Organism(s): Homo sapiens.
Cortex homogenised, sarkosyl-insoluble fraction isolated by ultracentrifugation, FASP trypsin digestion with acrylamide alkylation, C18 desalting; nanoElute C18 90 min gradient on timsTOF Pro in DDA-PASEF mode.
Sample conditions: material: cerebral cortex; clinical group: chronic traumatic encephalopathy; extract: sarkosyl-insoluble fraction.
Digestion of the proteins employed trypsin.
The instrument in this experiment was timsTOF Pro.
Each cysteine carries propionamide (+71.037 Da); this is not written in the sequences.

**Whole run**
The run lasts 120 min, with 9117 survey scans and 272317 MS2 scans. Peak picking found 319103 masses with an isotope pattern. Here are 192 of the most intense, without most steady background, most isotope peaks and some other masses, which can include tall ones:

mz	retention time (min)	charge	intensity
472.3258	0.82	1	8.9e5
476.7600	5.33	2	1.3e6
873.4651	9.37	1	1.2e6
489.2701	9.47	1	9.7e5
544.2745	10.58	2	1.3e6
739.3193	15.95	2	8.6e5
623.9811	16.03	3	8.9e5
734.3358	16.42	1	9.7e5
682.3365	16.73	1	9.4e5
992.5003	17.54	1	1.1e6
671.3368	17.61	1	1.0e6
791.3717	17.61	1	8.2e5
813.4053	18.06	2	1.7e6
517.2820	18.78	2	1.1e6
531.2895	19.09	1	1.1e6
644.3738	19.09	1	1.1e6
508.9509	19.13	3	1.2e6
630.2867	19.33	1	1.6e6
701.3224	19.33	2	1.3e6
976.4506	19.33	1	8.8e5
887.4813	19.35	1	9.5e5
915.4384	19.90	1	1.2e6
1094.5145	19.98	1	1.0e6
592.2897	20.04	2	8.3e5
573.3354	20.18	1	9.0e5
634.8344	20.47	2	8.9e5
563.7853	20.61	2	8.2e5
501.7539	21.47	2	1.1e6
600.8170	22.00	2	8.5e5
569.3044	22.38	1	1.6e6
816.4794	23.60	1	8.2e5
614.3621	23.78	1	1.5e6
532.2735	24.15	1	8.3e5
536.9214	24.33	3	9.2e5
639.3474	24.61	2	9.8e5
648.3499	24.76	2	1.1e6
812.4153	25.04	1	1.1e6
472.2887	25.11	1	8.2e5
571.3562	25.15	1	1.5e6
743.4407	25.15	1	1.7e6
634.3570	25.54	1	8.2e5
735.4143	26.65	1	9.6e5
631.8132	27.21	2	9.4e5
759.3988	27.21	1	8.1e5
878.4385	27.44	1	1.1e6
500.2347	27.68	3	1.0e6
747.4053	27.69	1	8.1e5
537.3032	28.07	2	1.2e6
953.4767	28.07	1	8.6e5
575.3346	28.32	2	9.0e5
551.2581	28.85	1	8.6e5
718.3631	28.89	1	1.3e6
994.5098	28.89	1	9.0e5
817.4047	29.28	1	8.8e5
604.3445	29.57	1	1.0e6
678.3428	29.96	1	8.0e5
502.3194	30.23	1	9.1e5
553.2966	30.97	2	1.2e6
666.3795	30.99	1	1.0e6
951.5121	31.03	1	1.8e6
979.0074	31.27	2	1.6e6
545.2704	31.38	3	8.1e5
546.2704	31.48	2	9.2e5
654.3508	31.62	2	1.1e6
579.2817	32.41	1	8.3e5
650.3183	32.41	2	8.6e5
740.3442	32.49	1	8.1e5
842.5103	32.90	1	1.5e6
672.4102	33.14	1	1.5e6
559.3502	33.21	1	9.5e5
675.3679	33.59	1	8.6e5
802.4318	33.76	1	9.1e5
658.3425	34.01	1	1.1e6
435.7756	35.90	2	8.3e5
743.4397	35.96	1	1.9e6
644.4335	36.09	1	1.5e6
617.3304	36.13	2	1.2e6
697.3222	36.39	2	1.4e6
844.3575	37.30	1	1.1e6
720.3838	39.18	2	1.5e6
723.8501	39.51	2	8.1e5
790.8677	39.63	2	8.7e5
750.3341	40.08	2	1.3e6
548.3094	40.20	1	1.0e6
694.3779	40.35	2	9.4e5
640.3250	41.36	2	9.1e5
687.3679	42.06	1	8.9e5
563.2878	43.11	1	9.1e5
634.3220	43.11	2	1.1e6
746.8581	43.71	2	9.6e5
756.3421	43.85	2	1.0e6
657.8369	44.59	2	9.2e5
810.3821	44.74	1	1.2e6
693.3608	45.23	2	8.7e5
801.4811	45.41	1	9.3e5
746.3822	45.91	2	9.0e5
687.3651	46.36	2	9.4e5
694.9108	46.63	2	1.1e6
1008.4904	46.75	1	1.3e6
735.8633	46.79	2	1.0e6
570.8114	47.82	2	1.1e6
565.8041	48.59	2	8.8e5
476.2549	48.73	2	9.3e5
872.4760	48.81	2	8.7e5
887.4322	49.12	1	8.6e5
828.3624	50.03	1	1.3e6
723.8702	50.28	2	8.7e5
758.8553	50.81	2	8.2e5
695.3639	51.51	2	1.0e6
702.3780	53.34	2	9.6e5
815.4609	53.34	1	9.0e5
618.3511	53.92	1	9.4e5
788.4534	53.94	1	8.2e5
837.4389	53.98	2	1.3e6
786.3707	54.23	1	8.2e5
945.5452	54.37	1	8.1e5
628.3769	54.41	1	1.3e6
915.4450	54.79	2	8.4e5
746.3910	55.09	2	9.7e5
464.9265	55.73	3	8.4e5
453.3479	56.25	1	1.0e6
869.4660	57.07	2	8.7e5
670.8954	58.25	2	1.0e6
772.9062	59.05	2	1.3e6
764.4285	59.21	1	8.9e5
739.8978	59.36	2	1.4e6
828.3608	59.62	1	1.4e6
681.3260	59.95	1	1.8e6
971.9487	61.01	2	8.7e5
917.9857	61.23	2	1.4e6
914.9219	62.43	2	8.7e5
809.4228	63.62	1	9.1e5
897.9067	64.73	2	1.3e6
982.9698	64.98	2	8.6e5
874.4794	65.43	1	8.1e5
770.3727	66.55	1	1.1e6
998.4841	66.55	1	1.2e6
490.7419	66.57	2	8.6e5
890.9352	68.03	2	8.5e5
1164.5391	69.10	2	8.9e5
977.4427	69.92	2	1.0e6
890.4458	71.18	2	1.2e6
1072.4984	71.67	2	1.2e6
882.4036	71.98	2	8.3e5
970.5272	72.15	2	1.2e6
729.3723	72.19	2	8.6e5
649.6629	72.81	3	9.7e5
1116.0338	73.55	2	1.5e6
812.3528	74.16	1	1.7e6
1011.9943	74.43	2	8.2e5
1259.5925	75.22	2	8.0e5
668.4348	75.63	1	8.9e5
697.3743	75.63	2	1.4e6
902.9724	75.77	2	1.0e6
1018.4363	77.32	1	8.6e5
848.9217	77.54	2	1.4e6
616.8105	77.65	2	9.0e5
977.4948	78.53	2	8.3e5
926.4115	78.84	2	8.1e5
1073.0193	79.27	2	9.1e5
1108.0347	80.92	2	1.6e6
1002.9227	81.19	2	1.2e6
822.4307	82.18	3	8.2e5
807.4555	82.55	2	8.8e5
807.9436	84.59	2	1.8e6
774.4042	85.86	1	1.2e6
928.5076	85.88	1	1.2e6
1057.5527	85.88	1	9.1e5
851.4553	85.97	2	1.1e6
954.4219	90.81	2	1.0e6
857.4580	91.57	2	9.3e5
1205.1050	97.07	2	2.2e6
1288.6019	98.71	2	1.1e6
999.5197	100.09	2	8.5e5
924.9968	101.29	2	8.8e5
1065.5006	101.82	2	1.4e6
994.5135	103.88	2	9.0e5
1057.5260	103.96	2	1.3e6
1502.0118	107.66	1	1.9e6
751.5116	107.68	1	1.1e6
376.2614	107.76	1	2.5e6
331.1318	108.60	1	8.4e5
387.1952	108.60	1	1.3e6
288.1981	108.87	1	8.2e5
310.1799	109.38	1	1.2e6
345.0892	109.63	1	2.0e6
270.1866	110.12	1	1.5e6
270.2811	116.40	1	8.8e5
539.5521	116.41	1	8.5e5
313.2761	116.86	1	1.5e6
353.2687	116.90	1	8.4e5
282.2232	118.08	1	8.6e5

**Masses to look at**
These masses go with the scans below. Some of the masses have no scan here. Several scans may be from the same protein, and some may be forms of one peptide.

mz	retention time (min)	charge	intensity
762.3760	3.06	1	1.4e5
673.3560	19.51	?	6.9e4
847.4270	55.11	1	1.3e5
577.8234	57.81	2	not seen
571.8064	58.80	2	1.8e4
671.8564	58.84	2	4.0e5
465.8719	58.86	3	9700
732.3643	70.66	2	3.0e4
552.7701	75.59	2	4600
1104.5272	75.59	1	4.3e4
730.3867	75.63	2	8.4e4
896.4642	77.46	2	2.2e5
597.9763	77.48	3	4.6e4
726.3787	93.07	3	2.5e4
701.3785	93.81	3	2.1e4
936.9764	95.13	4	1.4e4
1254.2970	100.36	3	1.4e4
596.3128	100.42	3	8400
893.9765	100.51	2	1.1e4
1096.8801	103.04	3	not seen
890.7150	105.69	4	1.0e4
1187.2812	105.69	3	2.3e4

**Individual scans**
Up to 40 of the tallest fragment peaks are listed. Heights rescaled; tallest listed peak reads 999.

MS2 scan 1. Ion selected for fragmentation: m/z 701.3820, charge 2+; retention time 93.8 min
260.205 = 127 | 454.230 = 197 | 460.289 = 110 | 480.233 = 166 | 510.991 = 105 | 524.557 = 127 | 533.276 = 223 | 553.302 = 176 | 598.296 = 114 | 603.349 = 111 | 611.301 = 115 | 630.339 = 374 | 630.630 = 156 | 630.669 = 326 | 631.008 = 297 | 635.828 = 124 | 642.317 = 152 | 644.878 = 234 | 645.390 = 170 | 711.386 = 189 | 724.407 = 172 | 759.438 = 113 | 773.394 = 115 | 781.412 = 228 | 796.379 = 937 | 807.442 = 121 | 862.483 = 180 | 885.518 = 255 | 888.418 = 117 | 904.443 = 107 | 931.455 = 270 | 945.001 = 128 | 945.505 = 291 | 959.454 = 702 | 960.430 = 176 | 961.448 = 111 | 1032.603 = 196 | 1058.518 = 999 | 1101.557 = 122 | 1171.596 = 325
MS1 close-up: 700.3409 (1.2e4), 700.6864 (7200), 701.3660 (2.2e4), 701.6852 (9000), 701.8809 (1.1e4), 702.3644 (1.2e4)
Likeliest peptide: APVGEVENYVIVL
Estimated probability: 98%
Protein: Tenascin-R (TNR, Q92752)
Peak assignments:
1058.518 → b10
796.379 → b8
959.454 → b9
1171.596 → b11
931.455 → a9
454.230 → b5
553.302 → b6
611.301 → internal PVGEVE

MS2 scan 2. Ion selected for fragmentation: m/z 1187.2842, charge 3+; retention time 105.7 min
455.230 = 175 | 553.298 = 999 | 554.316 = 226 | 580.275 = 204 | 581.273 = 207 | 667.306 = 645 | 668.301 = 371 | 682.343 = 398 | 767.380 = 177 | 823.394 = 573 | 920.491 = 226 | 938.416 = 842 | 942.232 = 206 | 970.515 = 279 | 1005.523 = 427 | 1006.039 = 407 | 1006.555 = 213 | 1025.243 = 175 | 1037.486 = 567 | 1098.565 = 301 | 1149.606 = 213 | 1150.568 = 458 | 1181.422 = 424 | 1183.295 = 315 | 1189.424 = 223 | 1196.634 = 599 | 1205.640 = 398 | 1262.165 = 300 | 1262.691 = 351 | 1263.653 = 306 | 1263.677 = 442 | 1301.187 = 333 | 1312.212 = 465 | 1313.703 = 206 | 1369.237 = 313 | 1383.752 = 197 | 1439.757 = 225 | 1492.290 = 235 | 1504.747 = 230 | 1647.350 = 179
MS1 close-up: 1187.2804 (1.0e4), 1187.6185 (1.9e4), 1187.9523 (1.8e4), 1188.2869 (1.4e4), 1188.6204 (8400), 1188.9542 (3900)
Likeliest peptide: APVGEVENYVIVLTHFAVAGETILVDGVSEEFR
Estimated probability: 90%
Protein: Tenascin-R (TNR, Q92752)
Peak assignments:
553.298 → b6
938.416 → y8
667.306 → y5
1196.634 → b23-H2O 2+
823.394 → y7
1037.486 → y9
1150.568 → y10
1005.523 → b19 2+
682.343 → b7
1205.640 → b23 2+
1301.187 → y24 2+
1369.237 → b26 2+
1263.653 → y11
1098.565 → b21 2+
1262.165 → b24 2+
920.491 → b17 2+
1439.757 → y26 2+
580.275 → y4
1383.752 → b13
767.380 → y14-NH3 2+

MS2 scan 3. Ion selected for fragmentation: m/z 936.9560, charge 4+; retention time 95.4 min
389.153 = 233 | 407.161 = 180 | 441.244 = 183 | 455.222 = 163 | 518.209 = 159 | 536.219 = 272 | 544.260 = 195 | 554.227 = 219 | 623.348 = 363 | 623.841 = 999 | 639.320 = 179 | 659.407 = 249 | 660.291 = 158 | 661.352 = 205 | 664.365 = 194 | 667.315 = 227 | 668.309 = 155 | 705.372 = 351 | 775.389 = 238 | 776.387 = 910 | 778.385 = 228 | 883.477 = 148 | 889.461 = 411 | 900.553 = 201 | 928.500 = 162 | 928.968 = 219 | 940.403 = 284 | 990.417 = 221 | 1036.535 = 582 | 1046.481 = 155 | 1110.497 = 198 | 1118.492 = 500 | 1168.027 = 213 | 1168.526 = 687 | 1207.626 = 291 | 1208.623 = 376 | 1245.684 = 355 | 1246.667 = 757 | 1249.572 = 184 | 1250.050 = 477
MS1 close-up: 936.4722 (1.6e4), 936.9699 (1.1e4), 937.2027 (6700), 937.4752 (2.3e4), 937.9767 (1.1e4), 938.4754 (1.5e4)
Likeliest peptide: VFPHPQDCAQHLM(ox)NGDTLSGVYPIFLN(deam)GELSQK at M+1
Estimated probability: 90%
Protein: Tenascin-R (TNR, Q92752)
Peak assignments:
623.841 → y11 2+
776.387 → y7
1246.667 → y11
1168.526 → b21 2+ M+1
1036.535 → y9
1118.492 → b20 2+
889.461 → y8
705.372 → y12 2+
1168.027 → b21 2+
661.352 → y6
1249.572 → b22 2+
660.291 → b17 3+
1046.481 → b18 2+
883.477 → y16 2+

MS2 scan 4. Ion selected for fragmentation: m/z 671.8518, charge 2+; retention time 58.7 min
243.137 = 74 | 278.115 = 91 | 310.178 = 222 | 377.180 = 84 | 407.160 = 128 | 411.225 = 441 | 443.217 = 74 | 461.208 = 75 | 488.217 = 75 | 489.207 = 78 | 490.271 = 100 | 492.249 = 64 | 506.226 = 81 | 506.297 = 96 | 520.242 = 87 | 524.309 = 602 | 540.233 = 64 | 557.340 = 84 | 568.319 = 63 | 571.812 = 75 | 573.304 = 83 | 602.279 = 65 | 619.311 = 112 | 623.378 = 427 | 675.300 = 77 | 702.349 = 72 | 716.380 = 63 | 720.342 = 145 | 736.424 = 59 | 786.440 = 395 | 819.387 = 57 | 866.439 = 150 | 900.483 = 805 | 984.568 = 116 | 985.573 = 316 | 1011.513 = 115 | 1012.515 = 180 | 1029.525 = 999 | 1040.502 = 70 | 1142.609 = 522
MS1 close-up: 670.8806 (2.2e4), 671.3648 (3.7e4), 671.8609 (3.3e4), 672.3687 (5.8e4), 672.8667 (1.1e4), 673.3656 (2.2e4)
Likeliest peptide: AEIENYVLTYK
Estimated probability: 99%
Protein: Tenascin-R (TNR, Q92752)
Peak assignments:
1029.525 → y8
900.483 → y7
524.309 → y4
1142.609 → y9
411.225 → y3
623.378 → y5
786.440 → y6
310.178 → y2
1012.515 → y8-NH3
407.160 → internal ENY
1011.513 → y8-H2O
490.271 → internal NYVL
506.297 → y4-H2O
278.115 → internal NY
520.242 → internal IENY
377.180 → internal NYV
506.226 → internal ENYV
571.812 → y9 2+
443.217 → b4
243.137 → internal EI
540.233 → b5-NH3
819.387 → b7

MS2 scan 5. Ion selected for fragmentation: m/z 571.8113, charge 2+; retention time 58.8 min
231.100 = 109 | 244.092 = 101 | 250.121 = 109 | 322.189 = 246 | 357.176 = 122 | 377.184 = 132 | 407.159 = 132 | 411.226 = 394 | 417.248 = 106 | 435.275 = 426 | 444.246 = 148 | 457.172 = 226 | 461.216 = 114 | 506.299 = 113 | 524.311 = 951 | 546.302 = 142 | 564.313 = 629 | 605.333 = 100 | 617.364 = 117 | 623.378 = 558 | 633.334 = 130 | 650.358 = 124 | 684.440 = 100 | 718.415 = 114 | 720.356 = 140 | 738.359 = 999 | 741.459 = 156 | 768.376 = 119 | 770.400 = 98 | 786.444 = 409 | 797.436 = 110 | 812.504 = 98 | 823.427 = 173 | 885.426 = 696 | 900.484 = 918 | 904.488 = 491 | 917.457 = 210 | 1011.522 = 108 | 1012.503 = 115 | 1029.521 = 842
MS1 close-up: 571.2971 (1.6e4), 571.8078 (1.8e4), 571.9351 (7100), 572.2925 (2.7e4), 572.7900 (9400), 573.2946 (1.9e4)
Compared with scan 4, this peptide measures about 200.08 Da lighter. The peaks in common include scan 4's y3, y4, y5, y6, y7 and y8.
Likeliest peptide: IENYVLTYK
Estimated probability: 99%
Protein: Tenascin-R (TNR, Q92752)
Peak assignments:
524.311 → y4
900.484 → y7
1029.521 → y8
623.378 → y5
786.444 → y6
411.226 → y3
377.184 → internal NYV
407.159 → internal ENY
357.176 → b3
1012.503 → y8-NH3
506.299 → y4-H2O
1011.522 → y8-H2O
244.092 → internal EN

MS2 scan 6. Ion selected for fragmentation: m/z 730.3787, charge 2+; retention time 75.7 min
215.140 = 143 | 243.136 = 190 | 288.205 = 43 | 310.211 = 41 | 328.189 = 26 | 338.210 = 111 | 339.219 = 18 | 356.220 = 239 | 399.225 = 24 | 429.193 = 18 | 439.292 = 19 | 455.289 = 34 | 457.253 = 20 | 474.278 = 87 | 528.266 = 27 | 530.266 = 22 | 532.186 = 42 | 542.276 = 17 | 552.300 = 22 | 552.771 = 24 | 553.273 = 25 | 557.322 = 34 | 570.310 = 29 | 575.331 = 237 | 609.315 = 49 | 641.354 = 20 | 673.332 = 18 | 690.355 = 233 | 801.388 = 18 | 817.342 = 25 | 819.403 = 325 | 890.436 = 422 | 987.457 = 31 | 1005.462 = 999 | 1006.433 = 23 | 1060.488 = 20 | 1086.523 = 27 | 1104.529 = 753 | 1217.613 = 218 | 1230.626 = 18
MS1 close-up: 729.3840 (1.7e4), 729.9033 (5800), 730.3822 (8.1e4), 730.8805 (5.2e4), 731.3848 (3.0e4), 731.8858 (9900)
Likeliest peptide: ELIVDAEDTWIR
Estimated probability: 99%
Protein: Tenascin-R (TNR, Q92752)
Peak assignments:
1005.462 → y8
1104.529 → y9
890.436 → y7
819.403 → y6
356.220 → b3
575.331 → y4
690.355 → y5
1217.613 → y10
243.136 → b2
215.140 → a2
338.210 → b3-H2O
474.278 → y3
609.315 → y10 2+
288.205 → y2
455.289 → b4
557.322 → y4-H2O
987.457 → y8-H2O
570.310 → b5
1086.523 → y9-H2O
328.189 → internal IVD
553.273 → y9 2+ M+1
552.771 → y9 2+
399.225 → internal IVDA
552.300 → b5-H2O
641.354 → b6
457.253 → y3-NH3
673.332 → y5-NH3
801.388 → y6-H2O

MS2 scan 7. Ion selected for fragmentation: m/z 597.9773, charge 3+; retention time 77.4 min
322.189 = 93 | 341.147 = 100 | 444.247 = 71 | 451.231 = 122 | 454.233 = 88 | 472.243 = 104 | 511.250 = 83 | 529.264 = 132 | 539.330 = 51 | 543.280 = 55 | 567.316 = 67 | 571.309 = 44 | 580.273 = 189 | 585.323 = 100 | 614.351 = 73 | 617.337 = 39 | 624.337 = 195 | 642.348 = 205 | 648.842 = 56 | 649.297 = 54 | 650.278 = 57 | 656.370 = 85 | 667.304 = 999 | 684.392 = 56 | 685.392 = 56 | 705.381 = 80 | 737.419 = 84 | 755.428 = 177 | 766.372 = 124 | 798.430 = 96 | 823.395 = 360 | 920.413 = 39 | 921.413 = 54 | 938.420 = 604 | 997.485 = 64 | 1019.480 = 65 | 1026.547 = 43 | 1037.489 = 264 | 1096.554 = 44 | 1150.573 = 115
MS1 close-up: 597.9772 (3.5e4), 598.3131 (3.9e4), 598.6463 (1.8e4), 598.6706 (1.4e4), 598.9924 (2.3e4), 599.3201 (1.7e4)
Relative to scan 2, this peptide measures about 1767.92 Da lighter. The peaks in common include scan 2's y4, y5, y7, y8, y9 and y10.
Likeliest peptide: AVAGETILVDGVSEEFR
Estimated probability: 99%
Protein: Tenascin-R (TNR, Q92752)
Peak assignments:
667.304 → y5
938.420 → y8
823.395 → y7
1037.489 → y9
642.348 → b7
624.337 → b7-H2O
580.273 → y4
755.428 → b8
529.264 → b6
766.372 → y6
451.231 → y3
1150.573 → y10
322.189 → y2
737.419 → b8-H2O
511.250 → b6-H2O
614.351 → a7
1019.480 → y9-H2O
650.278 → y5-NH3
649.297 → y5-H2O
1026.547 → b11
920.413 → y8-H2O

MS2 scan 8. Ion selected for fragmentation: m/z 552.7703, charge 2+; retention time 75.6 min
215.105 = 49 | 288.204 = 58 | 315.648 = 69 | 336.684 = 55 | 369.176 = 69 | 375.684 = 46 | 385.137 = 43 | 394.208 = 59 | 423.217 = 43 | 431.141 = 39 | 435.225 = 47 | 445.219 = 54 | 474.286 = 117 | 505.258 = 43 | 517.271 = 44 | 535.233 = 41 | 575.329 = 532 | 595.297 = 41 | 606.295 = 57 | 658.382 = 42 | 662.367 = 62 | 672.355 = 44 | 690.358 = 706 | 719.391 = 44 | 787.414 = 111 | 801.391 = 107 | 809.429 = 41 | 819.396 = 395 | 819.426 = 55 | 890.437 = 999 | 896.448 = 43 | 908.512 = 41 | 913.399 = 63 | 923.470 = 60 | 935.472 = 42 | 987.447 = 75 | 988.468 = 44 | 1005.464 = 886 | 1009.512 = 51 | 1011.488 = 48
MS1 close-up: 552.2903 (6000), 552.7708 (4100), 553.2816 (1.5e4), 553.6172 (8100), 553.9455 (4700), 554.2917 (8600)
Compared with scan 6, this peptide measures about 355.22 Da lighter. Shared peaks include that scan's y2, y3, y4, y5, y6, y7 and y8.
Likeliest peptide: VDAEDTWIR
Estimated probability: 99%
Protein: Tenascin-R (TNR, Q92752)
Peak assignments:
890.437 → y7
1005.464 → y8
690.358 → y5
575.329 → y4
819.396 → y6
474.286 → y3
801.391 → y6-H2O
987.447 → y8-H2O
288.204 → y2
215.105 → b2
672.355 → y5-H2O
431.141 → internal DAED

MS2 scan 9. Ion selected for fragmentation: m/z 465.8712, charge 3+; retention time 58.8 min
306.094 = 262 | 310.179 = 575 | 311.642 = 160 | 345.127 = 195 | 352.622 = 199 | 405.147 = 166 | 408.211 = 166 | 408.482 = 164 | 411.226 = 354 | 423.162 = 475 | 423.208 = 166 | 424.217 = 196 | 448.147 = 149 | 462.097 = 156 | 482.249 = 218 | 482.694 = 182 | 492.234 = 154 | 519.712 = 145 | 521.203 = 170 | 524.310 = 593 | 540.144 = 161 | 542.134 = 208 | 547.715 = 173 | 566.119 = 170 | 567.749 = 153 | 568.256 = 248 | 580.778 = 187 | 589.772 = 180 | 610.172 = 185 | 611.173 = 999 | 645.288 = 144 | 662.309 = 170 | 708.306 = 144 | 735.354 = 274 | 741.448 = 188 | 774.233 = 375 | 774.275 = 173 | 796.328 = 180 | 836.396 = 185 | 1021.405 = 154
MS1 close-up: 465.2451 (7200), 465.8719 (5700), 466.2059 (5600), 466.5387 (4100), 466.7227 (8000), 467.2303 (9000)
Likeliest peptide: AEIENYVLTYK + an iron(III) ion in place of three protons (+52.911 Da) (site open)
Estimated probability: 40%
Competing matches: something else (60%)
Protein: Tenascin-R (TNR, Q92752), if the peptide is right
Peak assignments:
524.310 → y4
310.179 → y2
411.226 → y3
610.172 → b5

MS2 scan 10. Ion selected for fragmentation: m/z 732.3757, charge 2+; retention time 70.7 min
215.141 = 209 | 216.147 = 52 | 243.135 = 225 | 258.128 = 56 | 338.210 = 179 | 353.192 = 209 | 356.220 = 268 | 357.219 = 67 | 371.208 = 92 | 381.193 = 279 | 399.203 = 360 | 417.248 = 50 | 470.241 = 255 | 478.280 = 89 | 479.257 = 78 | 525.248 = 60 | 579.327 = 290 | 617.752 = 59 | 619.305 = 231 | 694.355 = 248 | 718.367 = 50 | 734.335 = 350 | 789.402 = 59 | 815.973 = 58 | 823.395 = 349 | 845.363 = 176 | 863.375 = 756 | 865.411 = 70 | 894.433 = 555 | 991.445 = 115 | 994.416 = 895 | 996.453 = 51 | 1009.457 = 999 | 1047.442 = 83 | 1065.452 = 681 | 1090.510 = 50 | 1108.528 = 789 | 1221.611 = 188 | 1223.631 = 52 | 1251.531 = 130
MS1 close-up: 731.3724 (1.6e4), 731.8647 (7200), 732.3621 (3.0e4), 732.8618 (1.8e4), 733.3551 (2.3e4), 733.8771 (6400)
Against scan 6, this peptide measures about 3.99 Da heavier. The peaks in common include scan 6's b2 and b3. Moved by the same mass: scan 6's y3 to 478.280, y4 to 579.327, y5 to 694.355, y6 to 823.395, y7 to 894.433.
Likeliest peptide: ELIVDAEDTW(kyn)IR
Estimated probability: 85%
Competing matches: something else (15%)
Protein: Tenascin-R (TNR, Q92752)
Peak assignments:
1009.457 → y8
1108.528 → y9
894.433 → y7
823.395 → y6
579.327 → y4
356.220 → b3
694.355 → y5
243.135 → b2
215.141 → a2
1221.611 → y10
338.210 → b3-H2O
991.445 → y8-H2O
478.280 → y3
1090.510 → y9-H2O

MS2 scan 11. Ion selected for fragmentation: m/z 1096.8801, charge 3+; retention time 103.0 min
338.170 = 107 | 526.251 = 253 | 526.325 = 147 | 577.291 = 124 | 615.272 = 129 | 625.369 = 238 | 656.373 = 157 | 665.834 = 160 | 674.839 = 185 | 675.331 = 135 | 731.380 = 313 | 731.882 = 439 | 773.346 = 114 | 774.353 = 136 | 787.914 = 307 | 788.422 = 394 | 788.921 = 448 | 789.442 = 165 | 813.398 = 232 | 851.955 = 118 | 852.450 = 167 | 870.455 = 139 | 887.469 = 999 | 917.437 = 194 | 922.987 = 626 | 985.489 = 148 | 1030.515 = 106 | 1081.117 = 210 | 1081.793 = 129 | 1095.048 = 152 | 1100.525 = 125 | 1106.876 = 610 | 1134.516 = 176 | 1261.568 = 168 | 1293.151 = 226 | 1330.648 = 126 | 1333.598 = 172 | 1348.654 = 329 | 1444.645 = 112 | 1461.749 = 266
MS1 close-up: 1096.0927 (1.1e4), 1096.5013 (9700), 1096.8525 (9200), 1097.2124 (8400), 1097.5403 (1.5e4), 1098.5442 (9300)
Likeliest peptide: LEGLLENTDYTVLLQAAQDTTWSSITSTAF
Estimated probability: 90%
Protein: Tenascin-R (TNR, Q92752)
Peak assignments:
1348.654 → b12
1461.749 → b13
526.251 → y5
813.398 → y8
852.450 → b8-H2O
985.489 → b9
526.325 → b5
870.455 → b8
1330.648 → b12-H2O
1100.525 → y10
1444.645 → y13
338.170 → y3

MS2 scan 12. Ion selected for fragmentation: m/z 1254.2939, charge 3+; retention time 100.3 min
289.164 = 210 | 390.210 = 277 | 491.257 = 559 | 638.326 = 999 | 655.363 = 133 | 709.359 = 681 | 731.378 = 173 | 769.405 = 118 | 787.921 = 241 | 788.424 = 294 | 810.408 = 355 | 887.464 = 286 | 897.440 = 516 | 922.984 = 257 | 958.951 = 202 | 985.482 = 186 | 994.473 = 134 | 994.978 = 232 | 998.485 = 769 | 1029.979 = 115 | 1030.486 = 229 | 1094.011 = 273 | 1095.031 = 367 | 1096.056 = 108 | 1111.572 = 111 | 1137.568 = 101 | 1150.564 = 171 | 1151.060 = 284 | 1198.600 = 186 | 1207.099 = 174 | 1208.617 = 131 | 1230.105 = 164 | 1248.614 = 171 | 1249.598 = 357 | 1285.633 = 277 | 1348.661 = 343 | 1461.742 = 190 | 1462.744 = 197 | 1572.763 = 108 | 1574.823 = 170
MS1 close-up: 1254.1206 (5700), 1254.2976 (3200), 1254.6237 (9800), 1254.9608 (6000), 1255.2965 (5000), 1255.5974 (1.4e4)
Compared with scan 11, the neutral mass is about 472.24 Da heavier. The peaks in common include scan 11's b9, b12 and b13. Shifted by that mass: scan 11's y3 to 810.408 (y8 here), y5 to 998.485 (y10 here), y8 to 1285.633 (y13 here), y10 to 1572.763 (y15 here).
Likeliest peptide: LEGLLENTDYTVLLQAAQDTTWSSITSTAFTTGGR
Estimated probability: 99%
Protein: Tenascin-R (TNR, Q92752)
Peak assignments:
638.326 → y6
998.485 → y10
709.359 → y7
491.257 → y5
897.440 → y9
1249.598 → b11
810.408 → y8
1348.661 → b12
1151.060 → y22 2+ M+1
390.210 → y4
1285.633 → y13
1094.011 → y21 2+
994.978 → y19 2+ M+1
1030.486 → y20 2+ M+1
289.164 → y3
958.951 → y18 2+
1462.744 → b13 M+1
1461.742 → b13
985.482 → b9
1198.600 → y12
1207.099 → y23 2+
1248.614 → prec-NH3 3+
1150.564 → y22 2+
1574.823 → b14
994.473 → y19 2+
655.363 → b6
769.405 → b7
1029.979 → y20 2+
1111.572 → y11
1572.763 → y15

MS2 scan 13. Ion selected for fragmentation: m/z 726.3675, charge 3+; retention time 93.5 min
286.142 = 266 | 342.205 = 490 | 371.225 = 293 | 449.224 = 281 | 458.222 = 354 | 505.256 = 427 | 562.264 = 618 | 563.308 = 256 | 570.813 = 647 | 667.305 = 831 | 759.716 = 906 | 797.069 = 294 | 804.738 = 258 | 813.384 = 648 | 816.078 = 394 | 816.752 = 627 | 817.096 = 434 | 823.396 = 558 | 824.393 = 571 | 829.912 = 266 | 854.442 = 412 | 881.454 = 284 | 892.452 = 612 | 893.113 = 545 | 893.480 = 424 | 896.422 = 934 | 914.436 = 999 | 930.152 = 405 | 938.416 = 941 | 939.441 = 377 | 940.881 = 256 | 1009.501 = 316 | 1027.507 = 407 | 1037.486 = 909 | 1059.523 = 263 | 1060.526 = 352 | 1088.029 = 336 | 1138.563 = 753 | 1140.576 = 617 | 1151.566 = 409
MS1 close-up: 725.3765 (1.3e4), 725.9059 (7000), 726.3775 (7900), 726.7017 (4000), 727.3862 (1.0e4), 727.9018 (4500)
Compared with scan 7, the neutral mass is about 385.17 Da heavier. Shared peaks include scan 7's y5, y7, y8 and y9. Moved by the same mass: scan 7's b6 to 914.436 (b9 here), b7 to 1027.507 (b10 here).
Likeliest peptide: THFAVAGETILVDGVSEEFR
Estimated probability: 90%
Protein: Tenascin-R (TNR, Q92752)
Peak assignments:
914.436 → b9
938.416 → y8
896.422 → b9-H2O
1037.486 → y9
667.305 → y5
813.384 → b8
570.813 → b11 2+
562.264 → y4-H2O
824.393 → y7 M+1
823.396 → y7
505.256 → b10-H2O 2+
1027.507 → b10
1009.501 → b10-H2O

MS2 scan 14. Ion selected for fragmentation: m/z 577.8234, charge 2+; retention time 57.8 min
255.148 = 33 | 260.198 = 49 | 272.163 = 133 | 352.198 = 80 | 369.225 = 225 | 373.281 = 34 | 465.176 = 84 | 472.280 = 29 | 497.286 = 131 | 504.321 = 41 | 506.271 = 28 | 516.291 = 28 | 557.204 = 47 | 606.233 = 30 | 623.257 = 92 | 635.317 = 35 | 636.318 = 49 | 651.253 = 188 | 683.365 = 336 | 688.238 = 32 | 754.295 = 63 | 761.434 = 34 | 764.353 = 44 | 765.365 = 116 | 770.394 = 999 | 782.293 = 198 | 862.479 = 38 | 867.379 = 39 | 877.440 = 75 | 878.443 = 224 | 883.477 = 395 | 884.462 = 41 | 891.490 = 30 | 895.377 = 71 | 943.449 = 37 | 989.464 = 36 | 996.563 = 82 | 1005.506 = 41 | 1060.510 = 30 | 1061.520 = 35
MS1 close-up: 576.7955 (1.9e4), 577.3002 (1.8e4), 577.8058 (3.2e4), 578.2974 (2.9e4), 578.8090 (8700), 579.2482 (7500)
Likeliest peptide: SALISWQPPR
Estimated probability: 99%
Protein: Tenascin-R (TNR, Q92752)
Peak assignments:
770.394 → y6
883.477 → b8
683.365 → y5
369.225 → y3
272.163 → b3
497.286 → y4
996.563 → y8
352.198 → y3-NH3
255.148 → y2-NH3
472.280 → b5

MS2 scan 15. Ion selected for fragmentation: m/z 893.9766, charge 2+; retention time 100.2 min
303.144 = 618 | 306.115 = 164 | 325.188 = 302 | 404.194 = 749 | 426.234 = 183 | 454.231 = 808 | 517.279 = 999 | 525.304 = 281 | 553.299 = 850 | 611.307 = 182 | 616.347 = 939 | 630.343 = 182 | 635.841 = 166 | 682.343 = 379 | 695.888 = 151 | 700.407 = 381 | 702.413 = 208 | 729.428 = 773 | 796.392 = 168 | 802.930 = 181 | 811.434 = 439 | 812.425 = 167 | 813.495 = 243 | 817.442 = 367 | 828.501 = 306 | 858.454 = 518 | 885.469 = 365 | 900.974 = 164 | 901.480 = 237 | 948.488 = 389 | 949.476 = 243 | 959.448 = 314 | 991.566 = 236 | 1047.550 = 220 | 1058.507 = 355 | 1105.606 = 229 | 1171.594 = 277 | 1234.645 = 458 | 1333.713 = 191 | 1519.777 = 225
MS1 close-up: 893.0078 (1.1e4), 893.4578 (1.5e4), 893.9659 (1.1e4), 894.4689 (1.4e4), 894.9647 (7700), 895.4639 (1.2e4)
Relative to scan 1, the neutral mass is about 385.19 Da heavier. Shared peaks include scan 1's b5, b6, b8, b9, b10 and b11.
Likeliest peptide: APVGEVENYVIVLTHF
Estimated probability: 99%
Protein: Tenascin-R (TNR, Q92752)
Peak assignments:
517.279 → y4
616.347 → y5
553.299 → b6
454.231 → b5
729.428 → y6
404.194 → y3
303.144 → y2
858.454 → y15 2+
1234.645 → y10
811.434 → b15 2+
682.343 → b7
885.469 → prec-NH3 2+
1058.507 → b10
959.448 → b9
828.501 → y7
325.188 → b4
525.304 → a6
1171.594 → b11
991.566 → y8
1105.606 → y9
1519.777 → y13
1333.713 → y11
426.234 → a5
611.307 → internal PVGEVE
802.930 → b15-NH3 2+
796.392 → b8

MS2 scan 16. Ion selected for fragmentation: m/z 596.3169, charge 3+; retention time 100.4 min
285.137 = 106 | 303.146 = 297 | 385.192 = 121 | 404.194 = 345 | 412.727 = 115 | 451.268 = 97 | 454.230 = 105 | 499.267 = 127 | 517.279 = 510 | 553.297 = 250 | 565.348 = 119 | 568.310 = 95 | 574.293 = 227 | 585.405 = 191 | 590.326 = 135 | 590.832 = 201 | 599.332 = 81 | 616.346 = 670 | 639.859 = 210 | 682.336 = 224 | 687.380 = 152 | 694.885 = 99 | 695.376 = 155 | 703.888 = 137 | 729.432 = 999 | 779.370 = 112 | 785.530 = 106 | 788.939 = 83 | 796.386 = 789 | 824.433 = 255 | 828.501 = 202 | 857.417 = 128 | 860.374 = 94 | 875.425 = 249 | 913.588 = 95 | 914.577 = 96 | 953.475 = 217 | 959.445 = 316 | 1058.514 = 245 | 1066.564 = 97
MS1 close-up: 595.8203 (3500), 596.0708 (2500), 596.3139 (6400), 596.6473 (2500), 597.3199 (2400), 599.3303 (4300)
The same neutral mass as scan 15, in a different charge state and at about the same time. Shared peaks include that scan's b9, b10, y2, y3, y4, y5, y6 and y7.
Likeliest peptide: APVGEVENYVIVLTHF
Estimated probability: 99%
Protein: Tenascin-R (TNR, Q92752)
Peak assignments:
729.432 → y6
796.386 → b8
616.346 → y5
517.279 → y4
404.194 → y3
959.445 → b9
303.146 → y2
553.297 → b6
1058.514 → b10
682.336 → b7
828.501 → y7
499.267 → y4-H2O
285.137 → y2-H2O
454.230 → b5
451.268 → internal VLTH

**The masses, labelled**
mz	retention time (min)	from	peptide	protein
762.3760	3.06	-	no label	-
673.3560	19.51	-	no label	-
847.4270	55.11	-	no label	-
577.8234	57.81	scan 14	SALISWQPPR	TNR
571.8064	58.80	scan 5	IENYVLTYK	TNR
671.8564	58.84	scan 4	AEIENYVLTYK	TNR
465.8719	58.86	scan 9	AEIENYVLTYK and an iron(III) ion in place of three protons (+52.911 Da), position not fixed by the fragments (only a guess)	TNR, if the peptide is right
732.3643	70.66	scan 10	ELIVDAEDTW(kyn)IR	TNR
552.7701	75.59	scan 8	VDAEDTWIR	TNR
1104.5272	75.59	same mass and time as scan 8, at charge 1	VDAEDTWIR	TNR
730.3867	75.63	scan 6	ELIVDAEDTWIR	TNR
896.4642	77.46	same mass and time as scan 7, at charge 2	AVAGETILVDGVSEEFR	TNR
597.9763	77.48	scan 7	AVAGETILVDGVSEEFR	TNR
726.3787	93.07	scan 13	THFAVAGETILVDGVSEEFR	TNR
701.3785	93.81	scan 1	APVGEVENYVIVL	TNR
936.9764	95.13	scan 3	VFPHPQDCAQHLM(ox)NGDTLSGVYPIFLN(deam)GELSQK at M+1	TNR
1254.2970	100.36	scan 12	LEGLLENTDYTVLLQAAQDTTWSSITSTAFTTGGR	TNR
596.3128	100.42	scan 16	APVGEVENYVIVLTHF	TNR
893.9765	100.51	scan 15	APVGEVENYVIVLTHF	TNR
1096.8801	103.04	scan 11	LEGLLENTDYTVLLQAAQDTTWSSITSTAF	TNR
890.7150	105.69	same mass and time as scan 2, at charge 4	APVGEVENYVIVLTHFAVAGETILVDGVSEEFR	TNR
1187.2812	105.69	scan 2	APVGEVENYVIVLTHFAVAGETILVDGVSEEFR	TNR

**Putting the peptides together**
- Scans 1, 2, 3, 4, 5, 6, 7, 8, 10, 11, 12, 13, 14, 15 and 16: 13 peptides of Tenascin-R (TNR, Q92752). These scans cover residues 975-1007, 1056-1076 and 1084-1163 of its 1358 residues. Scan 9 may belong here too.